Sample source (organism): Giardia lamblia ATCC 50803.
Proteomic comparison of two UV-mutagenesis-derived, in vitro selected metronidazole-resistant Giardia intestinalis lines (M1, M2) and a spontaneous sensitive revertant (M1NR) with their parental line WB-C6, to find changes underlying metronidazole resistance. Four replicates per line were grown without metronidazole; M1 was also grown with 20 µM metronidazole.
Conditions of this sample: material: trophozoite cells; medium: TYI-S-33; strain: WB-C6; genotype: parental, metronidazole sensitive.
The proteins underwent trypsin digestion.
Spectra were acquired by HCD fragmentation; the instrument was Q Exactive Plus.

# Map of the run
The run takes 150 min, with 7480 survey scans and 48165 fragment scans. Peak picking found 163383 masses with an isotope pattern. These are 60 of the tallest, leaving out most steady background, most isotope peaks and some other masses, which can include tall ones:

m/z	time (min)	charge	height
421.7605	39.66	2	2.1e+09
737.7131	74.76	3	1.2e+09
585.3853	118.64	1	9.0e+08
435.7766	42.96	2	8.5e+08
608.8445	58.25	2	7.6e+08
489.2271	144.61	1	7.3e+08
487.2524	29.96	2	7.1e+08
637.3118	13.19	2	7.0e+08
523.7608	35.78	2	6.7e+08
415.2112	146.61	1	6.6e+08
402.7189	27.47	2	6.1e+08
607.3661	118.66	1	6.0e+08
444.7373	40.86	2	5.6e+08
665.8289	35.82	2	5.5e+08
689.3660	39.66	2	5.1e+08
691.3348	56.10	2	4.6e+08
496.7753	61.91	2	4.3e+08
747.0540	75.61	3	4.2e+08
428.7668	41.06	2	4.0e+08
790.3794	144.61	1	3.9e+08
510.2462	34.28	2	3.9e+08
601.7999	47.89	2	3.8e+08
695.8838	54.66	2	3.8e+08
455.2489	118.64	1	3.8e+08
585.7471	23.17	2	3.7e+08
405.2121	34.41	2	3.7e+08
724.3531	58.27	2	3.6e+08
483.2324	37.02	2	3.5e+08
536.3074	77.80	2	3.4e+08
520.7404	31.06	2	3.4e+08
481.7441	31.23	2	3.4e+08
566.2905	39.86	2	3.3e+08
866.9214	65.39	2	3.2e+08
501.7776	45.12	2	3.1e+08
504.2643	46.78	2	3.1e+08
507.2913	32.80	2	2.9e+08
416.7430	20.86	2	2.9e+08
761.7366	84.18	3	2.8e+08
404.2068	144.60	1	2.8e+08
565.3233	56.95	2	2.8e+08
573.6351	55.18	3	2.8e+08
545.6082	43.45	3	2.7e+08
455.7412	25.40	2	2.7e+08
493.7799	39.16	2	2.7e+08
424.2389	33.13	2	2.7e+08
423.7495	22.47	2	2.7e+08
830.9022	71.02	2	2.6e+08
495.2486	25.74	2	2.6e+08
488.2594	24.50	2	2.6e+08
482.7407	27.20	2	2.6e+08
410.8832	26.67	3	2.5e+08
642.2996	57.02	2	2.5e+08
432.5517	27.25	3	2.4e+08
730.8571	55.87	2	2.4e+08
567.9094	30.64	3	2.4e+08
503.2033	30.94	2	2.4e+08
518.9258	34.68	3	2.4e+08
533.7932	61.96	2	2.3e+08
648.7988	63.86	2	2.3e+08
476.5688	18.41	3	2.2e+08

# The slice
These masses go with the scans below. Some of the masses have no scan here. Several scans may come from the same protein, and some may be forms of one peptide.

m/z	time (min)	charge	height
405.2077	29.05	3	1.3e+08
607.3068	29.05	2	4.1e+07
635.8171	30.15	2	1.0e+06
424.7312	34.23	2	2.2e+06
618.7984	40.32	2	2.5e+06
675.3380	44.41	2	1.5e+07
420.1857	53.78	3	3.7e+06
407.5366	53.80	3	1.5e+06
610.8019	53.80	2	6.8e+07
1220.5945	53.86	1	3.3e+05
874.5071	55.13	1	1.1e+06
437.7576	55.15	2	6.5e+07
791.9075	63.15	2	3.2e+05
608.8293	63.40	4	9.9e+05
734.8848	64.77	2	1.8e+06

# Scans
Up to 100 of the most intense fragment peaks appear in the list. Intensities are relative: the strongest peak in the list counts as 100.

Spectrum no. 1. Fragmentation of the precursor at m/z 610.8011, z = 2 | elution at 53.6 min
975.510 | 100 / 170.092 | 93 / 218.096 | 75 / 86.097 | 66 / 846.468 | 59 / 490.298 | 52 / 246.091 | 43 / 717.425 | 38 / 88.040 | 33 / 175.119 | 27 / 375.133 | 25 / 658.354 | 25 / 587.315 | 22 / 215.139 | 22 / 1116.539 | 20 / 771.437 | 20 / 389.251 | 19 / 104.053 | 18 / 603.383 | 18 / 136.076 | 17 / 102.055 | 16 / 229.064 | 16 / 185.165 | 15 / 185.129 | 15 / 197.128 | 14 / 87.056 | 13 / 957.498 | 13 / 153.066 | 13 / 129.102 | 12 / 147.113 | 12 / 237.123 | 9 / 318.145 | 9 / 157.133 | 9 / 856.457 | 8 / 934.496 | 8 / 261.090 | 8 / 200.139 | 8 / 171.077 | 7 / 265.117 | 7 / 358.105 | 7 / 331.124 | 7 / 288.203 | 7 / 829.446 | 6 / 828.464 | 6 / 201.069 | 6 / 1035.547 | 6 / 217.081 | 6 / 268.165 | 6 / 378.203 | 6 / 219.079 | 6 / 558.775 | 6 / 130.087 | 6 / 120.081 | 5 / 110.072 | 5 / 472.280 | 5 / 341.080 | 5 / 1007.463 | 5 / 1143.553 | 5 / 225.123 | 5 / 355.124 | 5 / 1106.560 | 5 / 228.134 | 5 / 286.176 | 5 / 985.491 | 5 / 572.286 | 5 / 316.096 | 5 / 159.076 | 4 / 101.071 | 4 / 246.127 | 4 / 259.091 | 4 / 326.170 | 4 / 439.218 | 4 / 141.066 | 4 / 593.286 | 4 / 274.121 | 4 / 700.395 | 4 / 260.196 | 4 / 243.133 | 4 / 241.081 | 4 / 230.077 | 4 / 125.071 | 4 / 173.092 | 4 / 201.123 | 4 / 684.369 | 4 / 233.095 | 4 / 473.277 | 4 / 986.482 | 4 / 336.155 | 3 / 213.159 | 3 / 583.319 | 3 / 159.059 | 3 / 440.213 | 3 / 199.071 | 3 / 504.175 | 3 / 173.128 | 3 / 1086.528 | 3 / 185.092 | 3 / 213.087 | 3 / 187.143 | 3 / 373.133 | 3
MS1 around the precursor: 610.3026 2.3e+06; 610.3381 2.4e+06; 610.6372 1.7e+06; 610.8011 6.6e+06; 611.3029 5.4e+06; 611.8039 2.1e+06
Possible peptides:
  NMEENITTLR | 0.99
From: Axoneme-associated protein GASP-180 (GL50803_0061565, A0A644EY22)
Peak assignments: 975.51 y8+ | 218.10 a2+ | 86.10 imm(L/I) | 846.47 y7+ | 490.30 y4+ | 246.09 b2+ | 717.43 y6+ | 175.12 y1+ | 375.13 b3+ | 215.14 internal IT | 389.25 y3+ | 104.05 imm(M) | 603.38 y5+ | 102.06 imm(E) | 229.06 b2-NH3+ | 197.13 internal IT-H2O | 87.06 a1+ | 957.50 y8-H2O+ | 261.09 internal ME | 200.14 internal NI-CO | 358.11 b3-NH3+ | 288.20 y2+ | 829.45 y7-NH3+ | 828.46 y7-H2O+ | 355.12 internal EEN-H2O | 1106.56 y9+ | 228.13 internal NI | 259.09 internal EE | 700.40 y6-NH3+ | 241.08 internal EE-H2O | 233.10 internal ME-CO | 473.28 y4-NH3+ | 504.18 b4+ | 187.14 internal IT-CO | 373.13 internal EEN
Apparently also in the isolation window: ELTDNLGTETATHDALK/3 at m/z 610.30, with 147.11 y1+ | 243.13 b2+ | 260.20 y2+ | 583.32 y5+ | 684.37 y6+ | 856.46 y8+ | 985.49 y9+

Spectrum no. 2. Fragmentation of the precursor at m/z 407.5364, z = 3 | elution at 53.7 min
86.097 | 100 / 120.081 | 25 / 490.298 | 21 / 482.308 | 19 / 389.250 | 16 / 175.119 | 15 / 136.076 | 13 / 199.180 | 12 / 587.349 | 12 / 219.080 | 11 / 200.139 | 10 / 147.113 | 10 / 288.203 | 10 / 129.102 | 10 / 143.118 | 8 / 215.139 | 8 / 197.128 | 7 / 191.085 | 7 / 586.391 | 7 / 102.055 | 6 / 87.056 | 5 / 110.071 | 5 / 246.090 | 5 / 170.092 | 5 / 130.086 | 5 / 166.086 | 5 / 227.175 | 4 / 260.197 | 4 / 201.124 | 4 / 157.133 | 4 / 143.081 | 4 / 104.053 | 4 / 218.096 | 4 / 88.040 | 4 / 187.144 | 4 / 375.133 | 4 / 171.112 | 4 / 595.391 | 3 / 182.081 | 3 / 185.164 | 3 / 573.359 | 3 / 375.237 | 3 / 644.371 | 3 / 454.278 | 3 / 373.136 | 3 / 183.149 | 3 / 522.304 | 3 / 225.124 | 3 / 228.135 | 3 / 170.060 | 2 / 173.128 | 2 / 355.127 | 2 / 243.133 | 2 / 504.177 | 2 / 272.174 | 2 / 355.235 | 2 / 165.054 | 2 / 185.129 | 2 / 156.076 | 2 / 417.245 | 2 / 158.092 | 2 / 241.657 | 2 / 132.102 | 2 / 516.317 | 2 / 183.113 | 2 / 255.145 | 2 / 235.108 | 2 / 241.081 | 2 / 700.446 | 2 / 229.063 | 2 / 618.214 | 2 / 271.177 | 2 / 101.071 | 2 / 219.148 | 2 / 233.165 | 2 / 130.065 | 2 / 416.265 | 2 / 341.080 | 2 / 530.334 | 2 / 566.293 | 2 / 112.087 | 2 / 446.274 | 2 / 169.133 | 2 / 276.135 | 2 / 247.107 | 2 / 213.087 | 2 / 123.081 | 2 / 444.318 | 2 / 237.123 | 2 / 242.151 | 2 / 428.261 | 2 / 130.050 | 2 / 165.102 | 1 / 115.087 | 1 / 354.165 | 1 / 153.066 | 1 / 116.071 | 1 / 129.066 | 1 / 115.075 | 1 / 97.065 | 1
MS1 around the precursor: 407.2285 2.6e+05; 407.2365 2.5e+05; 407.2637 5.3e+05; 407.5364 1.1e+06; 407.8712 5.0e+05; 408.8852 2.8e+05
Same neutral mass as scan 1, at another charge and at about the same time. Shared peaks include scan 1's b2+, b3+, b4+, y1+, y2+, y3+ and y4+.
Possible peptides:
  NMEENITTLR | 0.99
From: Axoneme-associated protein GASP-180 (GL50803_0061565, A0A644EY22)
Peak assignments: 86.10 imm(L/I) | 490.30 y4+ | 389.25 y3+ | 175.12 y1+ | 288.20 y2+ | 102.06 imm(E) | 87.06 a1+ | 246.09 b2+ | 104.05 imm(M) | 218.10 a2+ | 375.13 b3+ | 373.14 internal EEN | 355.13 internal EEN-H2O | 504.18 b4+ | 158.09 y1-NH3+ | 229.06 b2-NH3+ | 618.21 b5+ | 271.18 y2-NH3+ | 112.09 imm(R-NH3)

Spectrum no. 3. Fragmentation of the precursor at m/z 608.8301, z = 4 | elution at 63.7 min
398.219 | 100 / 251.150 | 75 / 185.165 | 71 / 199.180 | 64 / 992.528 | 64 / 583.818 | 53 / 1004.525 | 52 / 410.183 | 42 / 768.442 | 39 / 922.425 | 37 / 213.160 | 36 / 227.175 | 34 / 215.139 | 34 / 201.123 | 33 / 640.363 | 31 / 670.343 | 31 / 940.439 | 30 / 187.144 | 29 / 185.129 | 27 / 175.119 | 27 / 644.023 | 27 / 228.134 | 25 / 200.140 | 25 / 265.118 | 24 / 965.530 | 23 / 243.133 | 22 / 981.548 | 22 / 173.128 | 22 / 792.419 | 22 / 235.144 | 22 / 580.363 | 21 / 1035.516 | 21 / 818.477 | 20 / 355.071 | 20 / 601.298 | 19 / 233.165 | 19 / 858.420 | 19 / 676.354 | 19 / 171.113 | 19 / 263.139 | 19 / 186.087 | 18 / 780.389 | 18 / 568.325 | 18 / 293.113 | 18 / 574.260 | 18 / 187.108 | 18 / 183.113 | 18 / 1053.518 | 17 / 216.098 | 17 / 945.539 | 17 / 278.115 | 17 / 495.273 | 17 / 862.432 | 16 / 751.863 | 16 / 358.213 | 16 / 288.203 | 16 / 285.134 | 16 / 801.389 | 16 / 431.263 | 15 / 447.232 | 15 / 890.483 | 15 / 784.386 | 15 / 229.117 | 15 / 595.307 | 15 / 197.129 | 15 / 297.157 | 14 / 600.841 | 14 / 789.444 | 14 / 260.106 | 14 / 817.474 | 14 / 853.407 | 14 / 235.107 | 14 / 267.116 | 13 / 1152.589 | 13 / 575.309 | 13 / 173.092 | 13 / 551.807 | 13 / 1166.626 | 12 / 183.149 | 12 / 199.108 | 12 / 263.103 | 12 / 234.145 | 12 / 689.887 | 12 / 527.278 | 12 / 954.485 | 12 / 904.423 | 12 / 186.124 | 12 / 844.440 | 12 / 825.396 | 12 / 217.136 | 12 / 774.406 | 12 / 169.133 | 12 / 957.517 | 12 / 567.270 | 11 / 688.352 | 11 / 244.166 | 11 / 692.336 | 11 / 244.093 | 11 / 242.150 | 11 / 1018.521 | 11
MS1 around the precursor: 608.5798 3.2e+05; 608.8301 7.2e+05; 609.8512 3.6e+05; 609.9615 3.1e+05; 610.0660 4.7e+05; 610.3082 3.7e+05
Possible peptides:
  LASLHDESSIVIGQNVSLHGQVK picked at isotope +1 | 0.90
From: Axoneme-associated protein GASP-180 (GL50803_0061565, A0A644EY22)
Peak assignments: 992.53 b19-NH3++ | 583.82 y11++ | 768.44 y7+ | 922.43 b9-H2O+ | 640.36 y12++ | 940.44 b9+ | 185.13 b2+ | 981.55 y9+ | 1035.52 b10-H2O+ | 568.33 y5+ | 1053.52 b10+ | 431.26 y4+ | 853.41 b8+ | 1152.59 b11+ | 575.31 y11-NH3++ | 1166.63 y11+ | 689.89 y13++ | 244.17 a3+

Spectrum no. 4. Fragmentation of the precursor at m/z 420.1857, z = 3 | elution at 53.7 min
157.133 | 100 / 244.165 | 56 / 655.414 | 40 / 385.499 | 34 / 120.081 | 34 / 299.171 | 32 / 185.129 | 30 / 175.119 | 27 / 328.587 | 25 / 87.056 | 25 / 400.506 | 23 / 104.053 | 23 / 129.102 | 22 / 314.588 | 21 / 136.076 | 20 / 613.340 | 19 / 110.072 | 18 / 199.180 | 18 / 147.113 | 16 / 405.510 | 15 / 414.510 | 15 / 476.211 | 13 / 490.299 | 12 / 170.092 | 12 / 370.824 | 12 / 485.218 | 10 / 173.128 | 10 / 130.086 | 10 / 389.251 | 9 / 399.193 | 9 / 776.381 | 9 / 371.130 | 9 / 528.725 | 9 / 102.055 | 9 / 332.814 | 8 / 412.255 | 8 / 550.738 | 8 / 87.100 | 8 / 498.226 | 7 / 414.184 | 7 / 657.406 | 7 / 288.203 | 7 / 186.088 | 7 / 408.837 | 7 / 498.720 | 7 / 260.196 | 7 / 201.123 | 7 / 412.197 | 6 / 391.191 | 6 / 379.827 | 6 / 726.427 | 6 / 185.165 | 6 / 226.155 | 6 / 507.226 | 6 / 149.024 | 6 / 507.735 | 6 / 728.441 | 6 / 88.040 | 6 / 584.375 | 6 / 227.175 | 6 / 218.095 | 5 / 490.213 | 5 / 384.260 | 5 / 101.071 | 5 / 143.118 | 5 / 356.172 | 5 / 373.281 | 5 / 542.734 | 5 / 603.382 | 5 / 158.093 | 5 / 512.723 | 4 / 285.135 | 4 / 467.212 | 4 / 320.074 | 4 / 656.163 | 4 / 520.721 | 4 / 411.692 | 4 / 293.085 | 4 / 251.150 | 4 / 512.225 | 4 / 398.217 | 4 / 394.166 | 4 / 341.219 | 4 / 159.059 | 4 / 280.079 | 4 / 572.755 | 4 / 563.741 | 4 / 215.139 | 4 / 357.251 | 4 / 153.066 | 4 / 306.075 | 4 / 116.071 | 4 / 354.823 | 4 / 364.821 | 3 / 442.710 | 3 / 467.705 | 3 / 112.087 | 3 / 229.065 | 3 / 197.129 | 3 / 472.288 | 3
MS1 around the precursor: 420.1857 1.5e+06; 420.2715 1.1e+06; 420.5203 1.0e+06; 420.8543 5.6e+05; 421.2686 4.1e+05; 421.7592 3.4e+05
Against scan 1, the neutral mass is about 37.95 Da heavier. Recurring here: scan 1's y1+, y2+, y3+, y4+ and y5+.
Possible peptides:
  NMEENITTLR plus a calcium ion in place of two protons (+37.947 Da), site not determined | 0.75
  other | 0.25
From: Axoneme-associated protein GASP-180 (GL50803_0061565, A0A644EY22), if the peptide is right
Peak assignments: 175.12 y1+ | 87.06 a1+ | 104.05 imm(M) | 414.51 precursor-NH3+++ | 490.30 y4+ | 389.25 y3+ | 102.06 imm(E) | 498.23 y8-H2O++ | 414.18 precursor-H2O+++ | 288.20 y2+ | 498.72 y8-NH3++ | 218.10 a2+ | 603.38 y5+ | 158.09 y1-NH3+ | 656.16 b5+ | 572.76 y9++ | 442.71 y7++ | 112.09 imm(R-NH3) | 229.07 b2-NH3+ | 472.29 y4-H2O+

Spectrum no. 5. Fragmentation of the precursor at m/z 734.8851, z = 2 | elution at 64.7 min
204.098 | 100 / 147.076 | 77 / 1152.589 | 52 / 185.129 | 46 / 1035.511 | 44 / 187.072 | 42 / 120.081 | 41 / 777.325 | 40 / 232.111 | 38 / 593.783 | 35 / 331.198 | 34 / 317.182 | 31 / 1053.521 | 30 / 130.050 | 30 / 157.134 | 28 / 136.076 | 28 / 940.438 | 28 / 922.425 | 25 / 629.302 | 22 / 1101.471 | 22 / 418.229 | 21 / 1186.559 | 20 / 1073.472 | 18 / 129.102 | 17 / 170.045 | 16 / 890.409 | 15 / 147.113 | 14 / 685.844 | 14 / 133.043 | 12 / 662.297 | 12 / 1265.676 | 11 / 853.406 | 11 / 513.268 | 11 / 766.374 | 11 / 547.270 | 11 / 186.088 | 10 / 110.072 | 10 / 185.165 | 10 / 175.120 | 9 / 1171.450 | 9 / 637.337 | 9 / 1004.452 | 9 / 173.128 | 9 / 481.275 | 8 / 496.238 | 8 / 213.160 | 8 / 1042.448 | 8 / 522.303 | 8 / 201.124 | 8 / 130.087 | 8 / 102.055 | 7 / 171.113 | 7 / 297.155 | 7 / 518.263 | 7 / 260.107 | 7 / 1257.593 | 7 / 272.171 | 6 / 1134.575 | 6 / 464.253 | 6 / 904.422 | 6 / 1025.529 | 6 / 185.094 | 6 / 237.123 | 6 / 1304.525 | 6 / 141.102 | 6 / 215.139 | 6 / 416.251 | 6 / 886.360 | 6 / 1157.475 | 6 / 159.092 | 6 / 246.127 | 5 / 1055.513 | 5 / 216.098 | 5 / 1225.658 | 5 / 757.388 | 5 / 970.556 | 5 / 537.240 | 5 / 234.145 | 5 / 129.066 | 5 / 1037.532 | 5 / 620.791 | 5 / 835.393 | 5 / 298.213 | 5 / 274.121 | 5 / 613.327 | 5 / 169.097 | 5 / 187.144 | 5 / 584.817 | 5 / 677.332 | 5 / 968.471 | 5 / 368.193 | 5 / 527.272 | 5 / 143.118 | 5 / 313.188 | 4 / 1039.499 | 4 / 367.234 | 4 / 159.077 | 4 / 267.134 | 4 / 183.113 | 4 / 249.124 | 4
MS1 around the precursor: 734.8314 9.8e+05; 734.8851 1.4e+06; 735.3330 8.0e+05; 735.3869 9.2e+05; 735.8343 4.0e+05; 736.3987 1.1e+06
Possible peptides:
  LASLHDESSIVIGQ | 0.99
From: Axoneme-associated protein GASP-180 (GL50803_0061565, A0A644EY22)
Peak assignments: 204.10 y2+ | 147.08 y1+ | 1152.59 b11+ | 185.13 b2+ | 1035.51 b10-H2O+ | 187.07 y2-NH3+ | 317.18 y3+ | 1053.52 b10+ | 130.05 y1-NH3+ | 157.13 a2+ | 940.44 b9+ | 922.43 b9-H2O+ | 1265.68 b12+ | 853.41 b8+ | 766.37 b7+ | 186.09 y2-H2O+ | 110.07 imm(H) | 185.17 internal IV-CO | 637.34 b6+ | 173.13 internal SL-CO | 213.16 internal IV | 522.30 b5+ | 201.12 internal SL | 102.06 imm(E) | 171.11 internal IG | 518.26 b10-H2O++ | 1134.58 b11-H2O+ | 1025.53 a10+ | 416.25 y4+ | 129.07 y1-H2O+ | 835.39 b8-H2O+ | 143.12 internal IG-CO | 367.23 b4-H2O+ | 159.08 internal AS | 183.11 internal SL-H2O

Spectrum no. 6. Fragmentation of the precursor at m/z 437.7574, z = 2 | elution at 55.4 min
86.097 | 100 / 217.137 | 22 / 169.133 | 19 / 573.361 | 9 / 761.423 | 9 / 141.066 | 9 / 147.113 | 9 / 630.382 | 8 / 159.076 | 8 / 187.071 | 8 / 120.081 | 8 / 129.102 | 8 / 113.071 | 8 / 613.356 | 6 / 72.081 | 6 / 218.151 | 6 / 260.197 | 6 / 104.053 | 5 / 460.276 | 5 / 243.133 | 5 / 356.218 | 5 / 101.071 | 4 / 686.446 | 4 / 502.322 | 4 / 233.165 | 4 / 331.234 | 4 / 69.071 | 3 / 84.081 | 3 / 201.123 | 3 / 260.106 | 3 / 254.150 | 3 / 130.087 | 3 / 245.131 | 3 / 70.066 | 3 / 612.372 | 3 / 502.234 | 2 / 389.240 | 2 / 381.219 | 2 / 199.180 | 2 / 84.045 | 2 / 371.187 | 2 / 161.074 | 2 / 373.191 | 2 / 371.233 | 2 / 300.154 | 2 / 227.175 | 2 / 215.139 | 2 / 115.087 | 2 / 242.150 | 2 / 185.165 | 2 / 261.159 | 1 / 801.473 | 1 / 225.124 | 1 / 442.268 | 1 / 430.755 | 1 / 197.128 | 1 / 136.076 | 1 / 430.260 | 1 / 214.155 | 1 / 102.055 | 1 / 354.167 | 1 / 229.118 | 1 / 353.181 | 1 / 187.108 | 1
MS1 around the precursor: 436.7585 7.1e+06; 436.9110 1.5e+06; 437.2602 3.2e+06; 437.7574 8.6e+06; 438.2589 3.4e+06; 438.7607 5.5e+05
Possible peptides:
  IMQLELK | 0.99
From: Axoneme-associated protein GASP-180 (GL50803_0061565, A0A644EY22)
Peak assignments: 86.10 imm(L/I) | 217.14 a2+ | 761.42 y6+ | 147.11 y1+ | 630.38 y5+ | 129.10 y1-H2O+ | 613.36 y5-NH3+ | 260.20 y2+ | 104.05 imm(M) | 243.13 internal LE | 356.22 internal LEL | 101.07 imm(Q) | 502.32 y4+ | 84.08 imm(K-NH3) | 260.11 internal MQ | 130.09 y1-NH3+ | 245.13 b2+ | 612.37 y5-H2O+ | 502.23 internal MQLE | 389.24 y3+ | 381.22 y6++ | 84.05 imm(E-H2O) | 373.19 b3+ | 371.23 y3-H2O+ | 215.14 internal LE-CO | 242.15 internal QL | 225.12 internal LE-H2O | 214.16 internal QL-CO | 102.06 imm(E)
Apparently also in the isolation window: ADILEIAK/2 at m/z 436.76, with 187.07 b2+ | 218.15 y2+ | 300.15 b3+ | 331.23 y3+ | 460.28 y4+ | 573.36 y5+ | 686.45 y6+ | 801.47 y7+

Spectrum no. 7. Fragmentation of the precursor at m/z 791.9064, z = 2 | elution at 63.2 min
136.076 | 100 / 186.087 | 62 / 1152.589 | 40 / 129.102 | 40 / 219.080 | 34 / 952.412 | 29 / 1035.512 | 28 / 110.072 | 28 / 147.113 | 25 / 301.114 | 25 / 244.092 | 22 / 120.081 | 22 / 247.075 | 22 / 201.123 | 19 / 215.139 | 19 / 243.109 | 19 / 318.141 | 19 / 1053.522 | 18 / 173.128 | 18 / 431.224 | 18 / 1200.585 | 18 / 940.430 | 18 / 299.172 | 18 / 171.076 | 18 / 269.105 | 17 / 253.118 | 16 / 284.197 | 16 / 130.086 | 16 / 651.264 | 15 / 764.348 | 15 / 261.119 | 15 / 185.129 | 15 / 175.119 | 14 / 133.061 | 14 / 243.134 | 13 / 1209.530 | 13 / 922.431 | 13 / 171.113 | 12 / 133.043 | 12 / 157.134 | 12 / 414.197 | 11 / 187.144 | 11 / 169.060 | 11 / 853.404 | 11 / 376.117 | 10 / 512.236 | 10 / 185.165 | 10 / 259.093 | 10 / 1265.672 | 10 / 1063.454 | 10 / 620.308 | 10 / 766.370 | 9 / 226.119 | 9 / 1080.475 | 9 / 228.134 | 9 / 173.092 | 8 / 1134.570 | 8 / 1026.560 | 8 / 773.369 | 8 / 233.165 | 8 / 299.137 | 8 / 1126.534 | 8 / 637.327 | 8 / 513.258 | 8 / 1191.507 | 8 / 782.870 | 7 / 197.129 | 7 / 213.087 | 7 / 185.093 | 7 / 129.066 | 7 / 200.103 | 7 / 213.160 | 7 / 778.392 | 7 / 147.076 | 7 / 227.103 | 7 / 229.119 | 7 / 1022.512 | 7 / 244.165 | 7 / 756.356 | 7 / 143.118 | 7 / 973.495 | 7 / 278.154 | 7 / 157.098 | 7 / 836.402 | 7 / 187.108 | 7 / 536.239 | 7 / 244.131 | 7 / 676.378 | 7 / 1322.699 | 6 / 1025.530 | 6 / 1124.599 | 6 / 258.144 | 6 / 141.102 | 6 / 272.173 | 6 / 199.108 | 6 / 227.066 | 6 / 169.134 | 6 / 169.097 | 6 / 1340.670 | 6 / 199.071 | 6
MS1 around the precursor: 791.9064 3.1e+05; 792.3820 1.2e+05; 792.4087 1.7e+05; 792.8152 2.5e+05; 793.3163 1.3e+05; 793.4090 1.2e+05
Compared with scan 5, this peptide measures about 114.04 Da heavier. Recurring here: that scan's b2+, b6+, b7+, b8+, b9+, b10+, b11+ and b12+. Moved by the same mass: scan 5's y1+ to 261.12 (y2+ here), y2+ to 318.14 (y3+ here), y3+ to 431.22 (y4+ here).
Possible peptides:
  LASLHDESSIVIGQN | 0.99
From: Axoneme-associated protein GASP-180 (GL50803_0061565, A0A644EY22)
Peak assignments: 1152.59 b11+ | 1035.51 b10-H2O+ | 110.07 imm(H) | 301.11 y3-NH3+ | 244.09 y2-NH3+ | 243.11 y2-H2O+ | 318.14 y3+ | 1053.52 b10+ | 431.22 y4+ | 940.43 b9+ | 299.17 internal IGQ | 261.12 y2+ | 185.13 b2+ | 133.06 y1+ | 922.43 b9-H2O+ | 157.13 a2+ | 414.20 y4-NH3+ | 853.40 b8+ | 1265.67 b12+ | 766.37 b7+ | 1134.57 b11-H2O+ | 637.33 b6+ | 244.17 a3+ | 1322.70 b13+ | 1025.53 a10+ | 1124.60 a11+

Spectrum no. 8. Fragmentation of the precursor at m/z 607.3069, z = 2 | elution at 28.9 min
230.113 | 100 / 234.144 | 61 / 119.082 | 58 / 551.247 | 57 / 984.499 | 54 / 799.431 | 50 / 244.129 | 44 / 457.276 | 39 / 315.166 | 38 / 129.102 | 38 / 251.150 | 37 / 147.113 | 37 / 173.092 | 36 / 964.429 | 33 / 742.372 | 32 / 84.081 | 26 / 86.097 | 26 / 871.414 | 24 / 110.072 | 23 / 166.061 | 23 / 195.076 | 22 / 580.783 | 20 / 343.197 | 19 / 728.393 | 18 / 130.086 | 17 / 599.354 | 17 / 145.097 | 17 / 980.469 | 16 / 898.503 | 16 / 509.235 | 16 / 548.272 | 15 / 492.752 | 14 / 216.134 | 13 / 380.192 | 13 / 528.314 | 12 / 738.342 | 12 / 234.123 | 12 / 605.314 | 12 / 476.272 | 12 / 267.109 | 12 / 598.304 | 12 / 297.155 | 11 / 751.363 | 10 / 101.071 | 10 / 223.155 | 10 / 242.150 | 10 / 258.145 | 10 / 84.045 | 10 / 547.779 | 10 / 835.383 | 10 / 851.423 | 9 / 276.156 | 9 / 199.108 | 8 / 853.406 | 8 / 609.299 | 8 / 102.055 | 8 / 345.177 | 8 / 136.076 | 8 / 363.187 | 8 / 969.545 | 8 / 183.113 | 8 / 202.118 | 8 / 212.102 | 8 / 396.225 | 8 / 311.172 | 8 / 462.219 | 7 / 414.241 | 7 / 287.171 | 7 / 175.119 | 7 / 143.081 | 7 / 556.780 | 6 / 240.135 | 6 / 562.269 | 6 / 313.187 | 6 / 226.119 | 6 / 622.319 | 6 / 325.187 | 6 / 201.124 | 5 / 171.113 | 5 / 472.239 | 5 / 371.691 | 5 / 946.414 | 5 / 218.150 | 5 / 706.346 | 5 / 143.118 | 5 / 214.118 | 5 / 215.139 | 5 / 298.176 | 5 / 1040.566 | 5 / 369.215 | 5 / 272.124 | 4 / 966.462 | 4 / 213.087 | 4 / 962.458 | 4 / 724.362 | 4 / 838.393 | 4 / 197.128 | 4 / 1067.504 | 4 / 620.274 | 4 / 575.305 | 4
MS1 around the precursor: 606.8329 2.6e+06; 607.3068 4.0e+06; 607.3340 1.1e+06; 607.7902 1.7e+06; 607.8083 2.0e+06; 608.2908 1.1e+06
Possible peptides:
  TQLEHELESK | 0.99
From: Axoneme-associated protein GASP-180 (GL50803_0061565, A0A644EY22)
Peak assignments: 230.11 b2+ | 234.14 y2+ | 984.50 y8+ | 129.10 y1-H2O+ | 147.11 y1+ | 742.37 y6+ | 84.08 imm(K-NH3) | 86.10 imm(L/I) | 871.41 y7+ | 110.07 imm(H) | 343.20 b3+ | 130.09 y1-NH3+ | 980.47 b8+ | 509.24 internal LEHE | 548.27 y9-NH3++ | 492.75 y8++ | 216.13 y2-H2O+ | 380.19 internal LEH | 738.34 b6+ | 605.31 y5+ | 476.27 y4+ | 598.30 precursor-H2O++ | 101.07 imm(Q) | 84.05 imm(E-H2O) | 547.78 y9-H2O++ | 851.42 b7+ | 853.41 y7-H2O+ | 609.30 b5+ | 102.06 imm(E) | 345.18 y3-H2O+ | 363.19 y3+ | 202.12 a2+ | 212.10 b2-H2O+ | 556.78 y9++ | 325.19 b3-H2O+ | 472.24 b4+ | 371.69 y6++ | 213.09 b2-NH3+ | 962.46 b8-H2O+ | 724.36 y6-H2O+ | 1067.50 b9+

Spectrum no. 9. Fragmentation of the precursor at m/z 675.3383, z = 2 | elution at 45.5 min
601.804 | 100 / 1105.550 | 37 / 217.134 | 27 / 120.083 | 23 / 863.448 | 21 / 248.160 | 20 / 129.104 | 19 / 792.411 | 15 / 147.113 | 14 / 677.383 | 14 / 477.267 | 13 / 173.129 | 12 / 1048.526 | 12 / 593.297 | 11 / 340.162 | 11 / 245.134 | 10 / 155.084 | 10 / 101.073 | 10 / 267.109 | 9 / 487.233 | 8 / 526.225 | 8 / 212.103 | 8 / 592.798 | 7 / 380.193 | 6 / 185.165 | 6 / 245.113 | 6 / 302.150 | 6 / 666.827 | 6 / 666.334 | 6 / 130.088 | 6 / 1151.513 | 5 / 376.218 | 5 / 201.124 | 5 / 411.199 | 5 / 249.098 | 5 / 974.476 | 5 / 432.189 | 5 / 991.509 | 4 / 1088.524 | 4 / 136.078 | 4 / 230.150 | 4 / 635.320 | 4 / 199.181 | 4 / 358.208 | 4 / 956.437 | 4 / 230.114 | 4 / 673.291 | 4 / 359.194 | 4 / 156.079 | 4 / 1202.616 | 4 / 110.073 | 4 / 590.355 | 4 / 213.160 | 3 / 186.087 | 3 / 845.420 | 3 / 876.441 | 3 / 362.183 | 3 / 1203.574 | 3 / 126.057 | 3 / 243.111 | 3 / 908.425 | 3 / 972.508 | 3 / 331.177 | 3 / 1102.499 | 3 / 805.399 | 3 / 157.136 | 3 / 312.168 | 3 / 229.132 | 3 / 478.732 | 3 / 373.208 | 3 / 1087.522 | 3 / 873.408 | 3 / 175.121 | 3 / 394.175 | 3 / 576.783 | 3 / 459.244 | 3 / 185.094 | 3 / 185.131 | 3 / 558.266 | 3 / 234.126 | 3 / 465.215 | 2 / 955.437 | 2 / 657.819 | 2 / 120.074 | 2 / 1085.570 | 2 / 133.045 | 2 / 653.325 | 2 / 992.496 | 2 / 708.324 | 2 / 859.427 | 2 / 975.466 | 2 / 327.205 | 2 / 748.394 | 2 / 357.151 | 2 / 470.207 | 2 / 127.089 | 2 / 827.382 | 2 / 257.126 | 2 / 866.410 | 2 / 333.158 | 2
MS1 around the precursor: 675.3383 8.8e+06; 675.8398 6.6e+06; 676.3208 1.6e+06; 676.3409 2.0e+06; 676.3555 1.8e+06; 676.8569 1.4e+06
Possible peptides:
  FPGGQADSLTQTK | 0.99
From: Axoneme-associated protein GASP-180 (GL50803_0061565, A0A644EY22)
Peak assignments: 601.80 y12++ | 1105.55 y11+ | 217.13 a2+ | 120.08 imm(F) | 863.45 y8+ | 248.16 y2+ | 792.41 y7+ | 147.11 y1+ | 677.38 y6+ | 477.27 y4+ | 173.13 internal SL-CO | 1048.53 y10+ | 593.30 y12-NH3++ | 340.16 internal PGGQ | 487.23 b5+ | 526.23 internal PGGQAD | 212.10 internal PGG | 592.80 y12-H2O++ | 302.15 b3+ | 666.83 precursor-NH3++ | 666.33 precursor-H2O++ | 130.09 y1-NH3+ | 376.22 y3+ | 201.12 internal SL | 411.20 internal PGGQA | 991.51 y9+ | 1088.52 y11-NH3+ | 230.15 y2-H2O+ | 358.21 y3-H2O+ | 230.11 internal TQ | 673.29 b7+ | 359.19 y3-NH3+ | 590.36 y5+ | 186.09 internal GQ | 845.42 a9+ | 1203.57 b12+ | 243.11 internal GGQ | 873.41 b9+ | 558.27 b6+ | 470.21 b5-NH3+ | 257.13 internal GQA

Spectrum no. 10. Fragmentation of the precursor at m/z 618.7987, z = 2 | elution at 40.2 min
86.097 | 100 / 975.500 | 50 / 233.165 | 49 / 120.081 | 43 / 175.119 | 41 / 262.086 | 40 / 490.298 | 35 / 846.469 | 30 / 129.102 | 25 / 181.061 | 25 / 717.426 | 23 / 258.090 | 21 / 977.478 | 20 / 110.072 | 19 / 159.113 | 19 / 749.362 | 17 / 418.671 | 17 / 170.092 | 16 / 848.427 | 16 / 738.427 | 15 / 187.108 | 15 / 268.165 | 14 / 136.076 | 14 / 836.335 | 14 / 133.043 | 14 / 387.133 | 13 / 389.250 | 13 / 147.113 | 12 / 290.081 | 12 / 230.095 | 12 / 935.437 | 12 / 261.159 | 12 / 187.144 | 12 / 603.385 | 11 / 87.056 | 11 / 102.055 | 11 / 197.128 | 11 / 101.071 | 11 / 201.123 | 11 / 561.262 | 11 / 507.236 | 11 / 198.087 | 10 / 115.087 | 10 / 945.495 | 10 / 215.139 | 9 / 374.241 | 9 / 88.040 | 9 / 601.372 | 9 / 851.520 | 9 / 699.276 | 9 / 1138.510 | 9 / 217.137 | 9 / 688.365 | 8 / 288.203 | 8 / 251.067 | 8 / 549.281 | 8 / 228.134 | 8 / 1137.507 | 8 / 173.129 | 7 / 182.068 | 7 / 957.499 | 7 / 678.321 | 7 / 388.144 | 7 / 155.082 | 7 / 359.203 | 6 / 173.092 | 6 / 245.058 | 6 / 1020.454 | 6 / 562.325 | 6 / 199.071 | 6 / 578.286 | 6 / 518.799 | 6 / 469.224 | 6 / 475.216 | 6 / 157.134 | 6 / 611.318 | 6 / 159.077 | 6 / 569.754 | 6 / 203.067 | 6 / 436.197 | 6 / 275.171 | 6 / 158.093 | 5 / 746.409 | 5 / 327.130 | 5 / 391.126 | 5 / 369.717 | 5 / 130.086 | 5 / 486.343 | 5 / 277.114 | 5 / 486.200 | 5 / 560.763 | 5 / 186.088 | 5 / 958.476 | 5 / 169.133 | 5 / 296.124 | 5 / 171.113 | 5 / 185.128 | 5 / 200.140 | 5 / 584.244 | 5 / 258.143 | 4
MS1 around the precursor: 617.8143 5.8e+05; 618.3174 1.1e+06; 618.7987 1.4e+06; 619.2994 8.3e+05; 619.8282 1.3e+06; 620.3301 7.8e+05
Against scan 1, this peptide measures about 16.00 Da heavier. Recurring here: scan 1's y1+, y2+, y3+, y4+, y5+, y6+, y7+ and y8+. Moved by the same mass: that scan's b2+ to 262.09, b3+ to 391.13.
Possible peptides:
  NM[+15.9949]EENITTLR | 0.99
From: Axoneme-associated protein GASP-180 (GL50803_0061565, A0A644EY22)
Peak assignments: 86.10 imm(L/I) | 975.50 y8+ | 175.12 y1+ | 262.09 b2+ | 490.30 y4+ | 846.47 y7+ | 717.43 y6+ | 389.25 y3+ | 603.39 y5+ | 87.06 a1+ | 102.06 imm(E) | 198.09 b2-CH4SO+ | 288.20 y2+ | 957.50 y8-H2O+ | 245.06 b2-NH3+ | 158.09 y1-NH3+ | 327.13 b3-CH4SO+ | 391.13 b3+ | 958.48 y8-NH3+

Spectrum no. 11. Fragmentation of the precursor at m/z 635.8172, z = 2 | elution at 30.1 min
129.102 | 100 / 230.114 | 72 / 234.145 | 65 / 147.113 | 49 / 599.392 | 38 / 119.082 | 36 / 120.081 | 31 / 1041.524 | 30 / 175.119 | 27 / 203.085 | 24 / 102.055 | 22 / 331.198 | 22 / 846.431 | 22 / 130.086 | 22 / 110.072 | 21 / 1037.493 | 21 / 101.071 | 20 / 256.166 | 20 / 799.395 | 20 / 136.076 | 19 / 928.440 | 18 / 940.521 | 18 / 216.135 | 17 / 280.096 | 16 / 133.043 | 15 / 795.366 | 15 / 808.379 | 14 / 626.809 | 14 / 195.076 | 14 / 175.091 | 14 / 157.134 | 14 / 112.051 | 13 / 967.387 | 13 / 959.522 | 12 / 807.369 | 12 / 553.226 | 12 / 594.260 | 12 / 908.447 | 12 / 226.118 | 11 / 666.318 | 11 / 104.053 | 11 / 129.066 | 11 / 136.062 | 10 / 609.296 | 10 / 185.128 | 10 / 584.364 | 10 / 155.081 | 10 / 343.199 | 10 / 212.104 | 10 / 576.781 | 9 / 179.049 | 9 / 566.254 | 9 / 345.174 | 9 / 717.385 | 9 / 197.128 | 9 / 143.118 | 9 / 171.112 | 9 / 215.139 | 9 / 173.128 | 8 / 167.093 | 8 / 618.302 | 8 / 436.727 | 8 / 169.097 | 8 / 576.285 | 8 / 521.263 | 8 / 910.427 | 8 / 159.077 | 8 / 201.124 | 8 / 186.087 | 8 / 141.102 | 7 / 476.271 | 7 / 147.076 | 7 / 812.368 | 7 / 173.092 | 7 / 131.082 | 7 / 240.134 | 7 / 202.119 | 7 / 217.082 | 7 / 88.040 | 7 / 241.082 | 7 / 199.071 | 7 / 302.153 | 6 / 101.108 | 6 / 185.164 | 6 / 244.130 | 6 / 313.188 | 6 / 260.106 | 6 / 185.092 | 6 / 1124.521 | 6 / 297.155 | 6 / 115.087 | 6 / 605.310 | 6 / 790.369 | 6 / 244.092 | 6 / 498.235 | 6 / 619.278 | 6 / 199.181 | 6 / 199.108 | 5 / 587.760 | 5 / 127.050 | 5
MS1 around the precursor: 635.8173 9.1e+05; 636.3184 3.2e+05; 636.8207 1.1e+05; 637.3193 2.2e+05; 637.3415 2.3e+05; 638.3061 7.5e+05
Compared with scan 8, the neutral mass is about 57.02 Da heavier. Recurring here: that scan's b2+, b3+, y1+, y2+, y4+ and y5+. Shifted by that mass: that scan's b5+ to 666.32, b6+ to 795.37, b7+ to 908.45, b8+ to 1037.49, b9+ to 1124.52.
Possible peptides:
  TQLEH[+57.0215]ELESK | 0.70
  other | 0.30
From: Axoneme-associated protein GASP-180 (GL50803_0061565, A0A644EY22), if the peptide is right
Peak assignments: 129.10 y1-H2O+ | 230.11 b2+ | 234.15 y2+ | 147.11 y1+ | 1041.52 y8+ | 102.06 imm(E) | 130.09 y1-NH3+ | 110.07 imm(H) | 1037.49 b8+ | 101.07 imm(Q) | 799.40 y6+ | 928.44 y7+ | 216.14 y2-H2O+ | 795.37 b6+ | 626.81 precursor-H2O++ | 908.45 b7+ | 666.32 b5+ | 343.20 b3+ | 212.10 b2-H2O+ | 576.78 y9-NH3++ | 566.25 internal LEH[+57.0215]E | 345.17 y3-H2O+ | 576.29 y9-H2O++ | 521.26 y8++ | 910.43 y7-H2O+ | 476.27 y4+ | 202.12 a2+ | 101.11 imm(K) | 1124.52 b9+ | 605.31 y5+

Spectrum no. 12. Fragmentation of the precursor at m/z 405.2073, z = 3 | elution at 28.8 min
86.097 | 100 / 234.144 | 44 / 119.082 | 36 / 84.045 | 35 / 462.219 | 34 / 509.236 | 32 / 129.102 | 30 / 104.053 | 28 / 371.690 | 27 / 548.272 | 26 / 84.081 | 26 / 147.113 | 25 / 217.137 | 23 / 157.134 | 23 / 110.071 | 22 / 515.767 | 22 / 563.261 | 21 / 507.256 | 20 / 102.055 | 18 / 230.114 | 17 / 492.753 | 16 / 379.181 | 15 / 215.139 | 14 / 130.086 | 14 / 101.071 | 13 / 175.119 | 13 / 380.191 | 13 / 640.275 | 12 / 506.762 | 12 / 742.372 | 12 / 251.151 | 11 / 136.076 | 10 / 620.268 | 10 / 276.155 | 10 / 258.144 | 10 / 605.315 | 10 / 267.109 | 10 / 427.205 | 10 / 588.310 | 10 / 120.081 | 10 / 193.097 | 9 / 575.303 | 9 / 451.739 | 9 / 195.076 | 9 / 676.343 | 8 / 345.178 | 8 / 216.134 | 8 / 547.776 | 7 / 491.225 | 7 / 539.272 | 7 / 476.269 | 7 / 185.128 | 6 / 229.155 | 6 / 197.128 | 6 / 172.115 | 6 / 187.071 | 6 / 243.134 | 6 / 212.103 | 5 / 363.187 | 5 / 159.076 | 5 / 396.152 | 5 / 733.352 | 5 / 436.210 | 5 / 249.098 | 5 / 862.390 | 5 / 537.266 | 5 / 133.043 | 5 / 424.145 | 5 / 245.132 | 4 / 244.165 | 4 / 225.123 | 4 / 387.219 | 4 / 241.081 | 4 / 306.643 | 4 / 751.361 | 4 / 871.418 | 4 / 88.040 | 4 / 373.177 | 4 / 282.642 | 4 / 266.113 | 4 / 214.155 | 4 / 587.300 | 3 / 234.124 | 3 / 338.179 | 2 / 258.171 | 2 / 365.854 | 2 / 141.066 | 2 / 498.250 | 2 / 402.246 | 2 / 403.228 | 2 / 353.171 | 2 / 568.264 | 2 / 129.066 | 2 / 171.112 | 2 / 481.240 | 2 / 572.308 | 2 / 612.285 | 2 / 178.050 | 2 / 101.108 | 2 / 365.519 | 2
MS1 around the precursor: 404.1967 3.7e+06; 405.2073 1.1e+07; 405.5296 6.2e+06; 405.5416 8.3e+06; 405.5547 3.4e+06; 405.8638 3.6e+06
Same neutral mass as scan 8, at another charge and at about the same time. The peaks in common include scan 8's y2+, y3+, y4+, y5+, y6+, y6++, y7+ and y8++.
Possible peptides:
  TQLEHELESK | 0.99
From: Axoneme-associated protein GASP-180 (GL50803_0061565, A0A644EY22)
Peak assignments: 86.10 imm(L/I) | 234.14 y2+ | 84.05 imm(E-H2O) | 509.24 internal LEHE | 129.10 y1-H2O+ | 371.69 y6++ | 548.27 y9-NH3++ | 84.08 imm(K-NH3) | 147.11 y1+ | 110.07 imm(H) | 102.06 imm(E) | 230.11 b2+ | 492.75 y8++ | 130.09 y1-NH3+ | 101.07 imm(Q) | 380.19 internal LEH | 742.37 y6+ | 605.32 y5+ | 427.21 y7-H2O++ | 345.18 y3-H2O+ | 216.13 y2-H2O+ | 547.78 y9-H2O++ | 476.27 y4+ | 212.10 b2-H2O+ | 363.19 y3+ | 396.15 internal EHE | 436.21 y7++ | 871.42 y7+ | 587.30 y5-H2O+ | 101.11 imm(K)

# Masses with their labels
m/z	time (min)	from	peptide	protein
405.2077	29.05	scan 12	TQLEHELESK	Axoneme-associated protein GASP-180 (A0A644EY22)
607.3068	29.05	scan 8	TQLEHELESK	Axoneme-associated protein GASP-180 (A0A644EY22)
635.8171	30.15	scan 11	TQLEH[+57.0215]ELESK (uncertain)	Axoneme-associated protein GASP-180 (A0A644EY22), if the peptide is right
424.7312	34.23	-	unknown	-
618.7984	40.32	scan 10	NM[+15.9949]EENITTLR	Axoneme-associated protein GASP-180 (A0A644EY22)
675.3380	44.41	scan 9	FPGGQADSLTQTK	Axoneme-associated protein GASP-180 (A0A644EY22)
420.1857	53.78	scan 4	NMEENITTLR with a calcium ion in place of two protons (+37.947 Da); the site is not settled (uncertain)	Axoneme-associated protein GASP-180 (A0A644EY22), if the peptide is right
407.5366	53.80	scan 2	NMEENITTLR	Axoneme-associated protein GASP-180 (A0A644EY22)
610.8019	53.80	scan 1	NMEENITTLR	Axoneme-associated protein GASP-180 (A0A644EY22)
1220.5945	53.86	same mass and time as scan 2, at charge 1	NMEENITTLR	Axoneme-associated protein GASP-180 (A0A644EY22)
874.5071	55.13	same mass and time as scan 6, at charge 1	IMQLELK	Axoneme-associated protein GASP-180 (A0A644EY22)
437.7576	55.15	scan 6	IMQLELK	Axoneme-associated protein GASP-180 (A0A644EY22)
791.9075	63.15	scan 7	LASLHDESSIVIGQN	Axoneme-associated protein GASP-180 (A0A644EY22)
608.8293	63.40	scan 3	LASLHDESSIVIGQNVSLHGQVK picked at isotope +1	Axoneme-associated protein GASP-180 (A0A644EY22)
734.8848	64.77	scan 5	LASLHDESSIVIGQ	Axoneme-associated protein GASP-180 (A0A644EY22)

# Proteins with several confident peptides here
- Scans 1, 2, 3, 5, 6, 7, 8, 9, 10 and 12: 7 peptides of Axoneme-associated protein GASP-180 (GL50803_0061565, A0A644EY22). These scans cover residues 225-287 of its 1627 residues. Scans 4 and 11 may belong here too.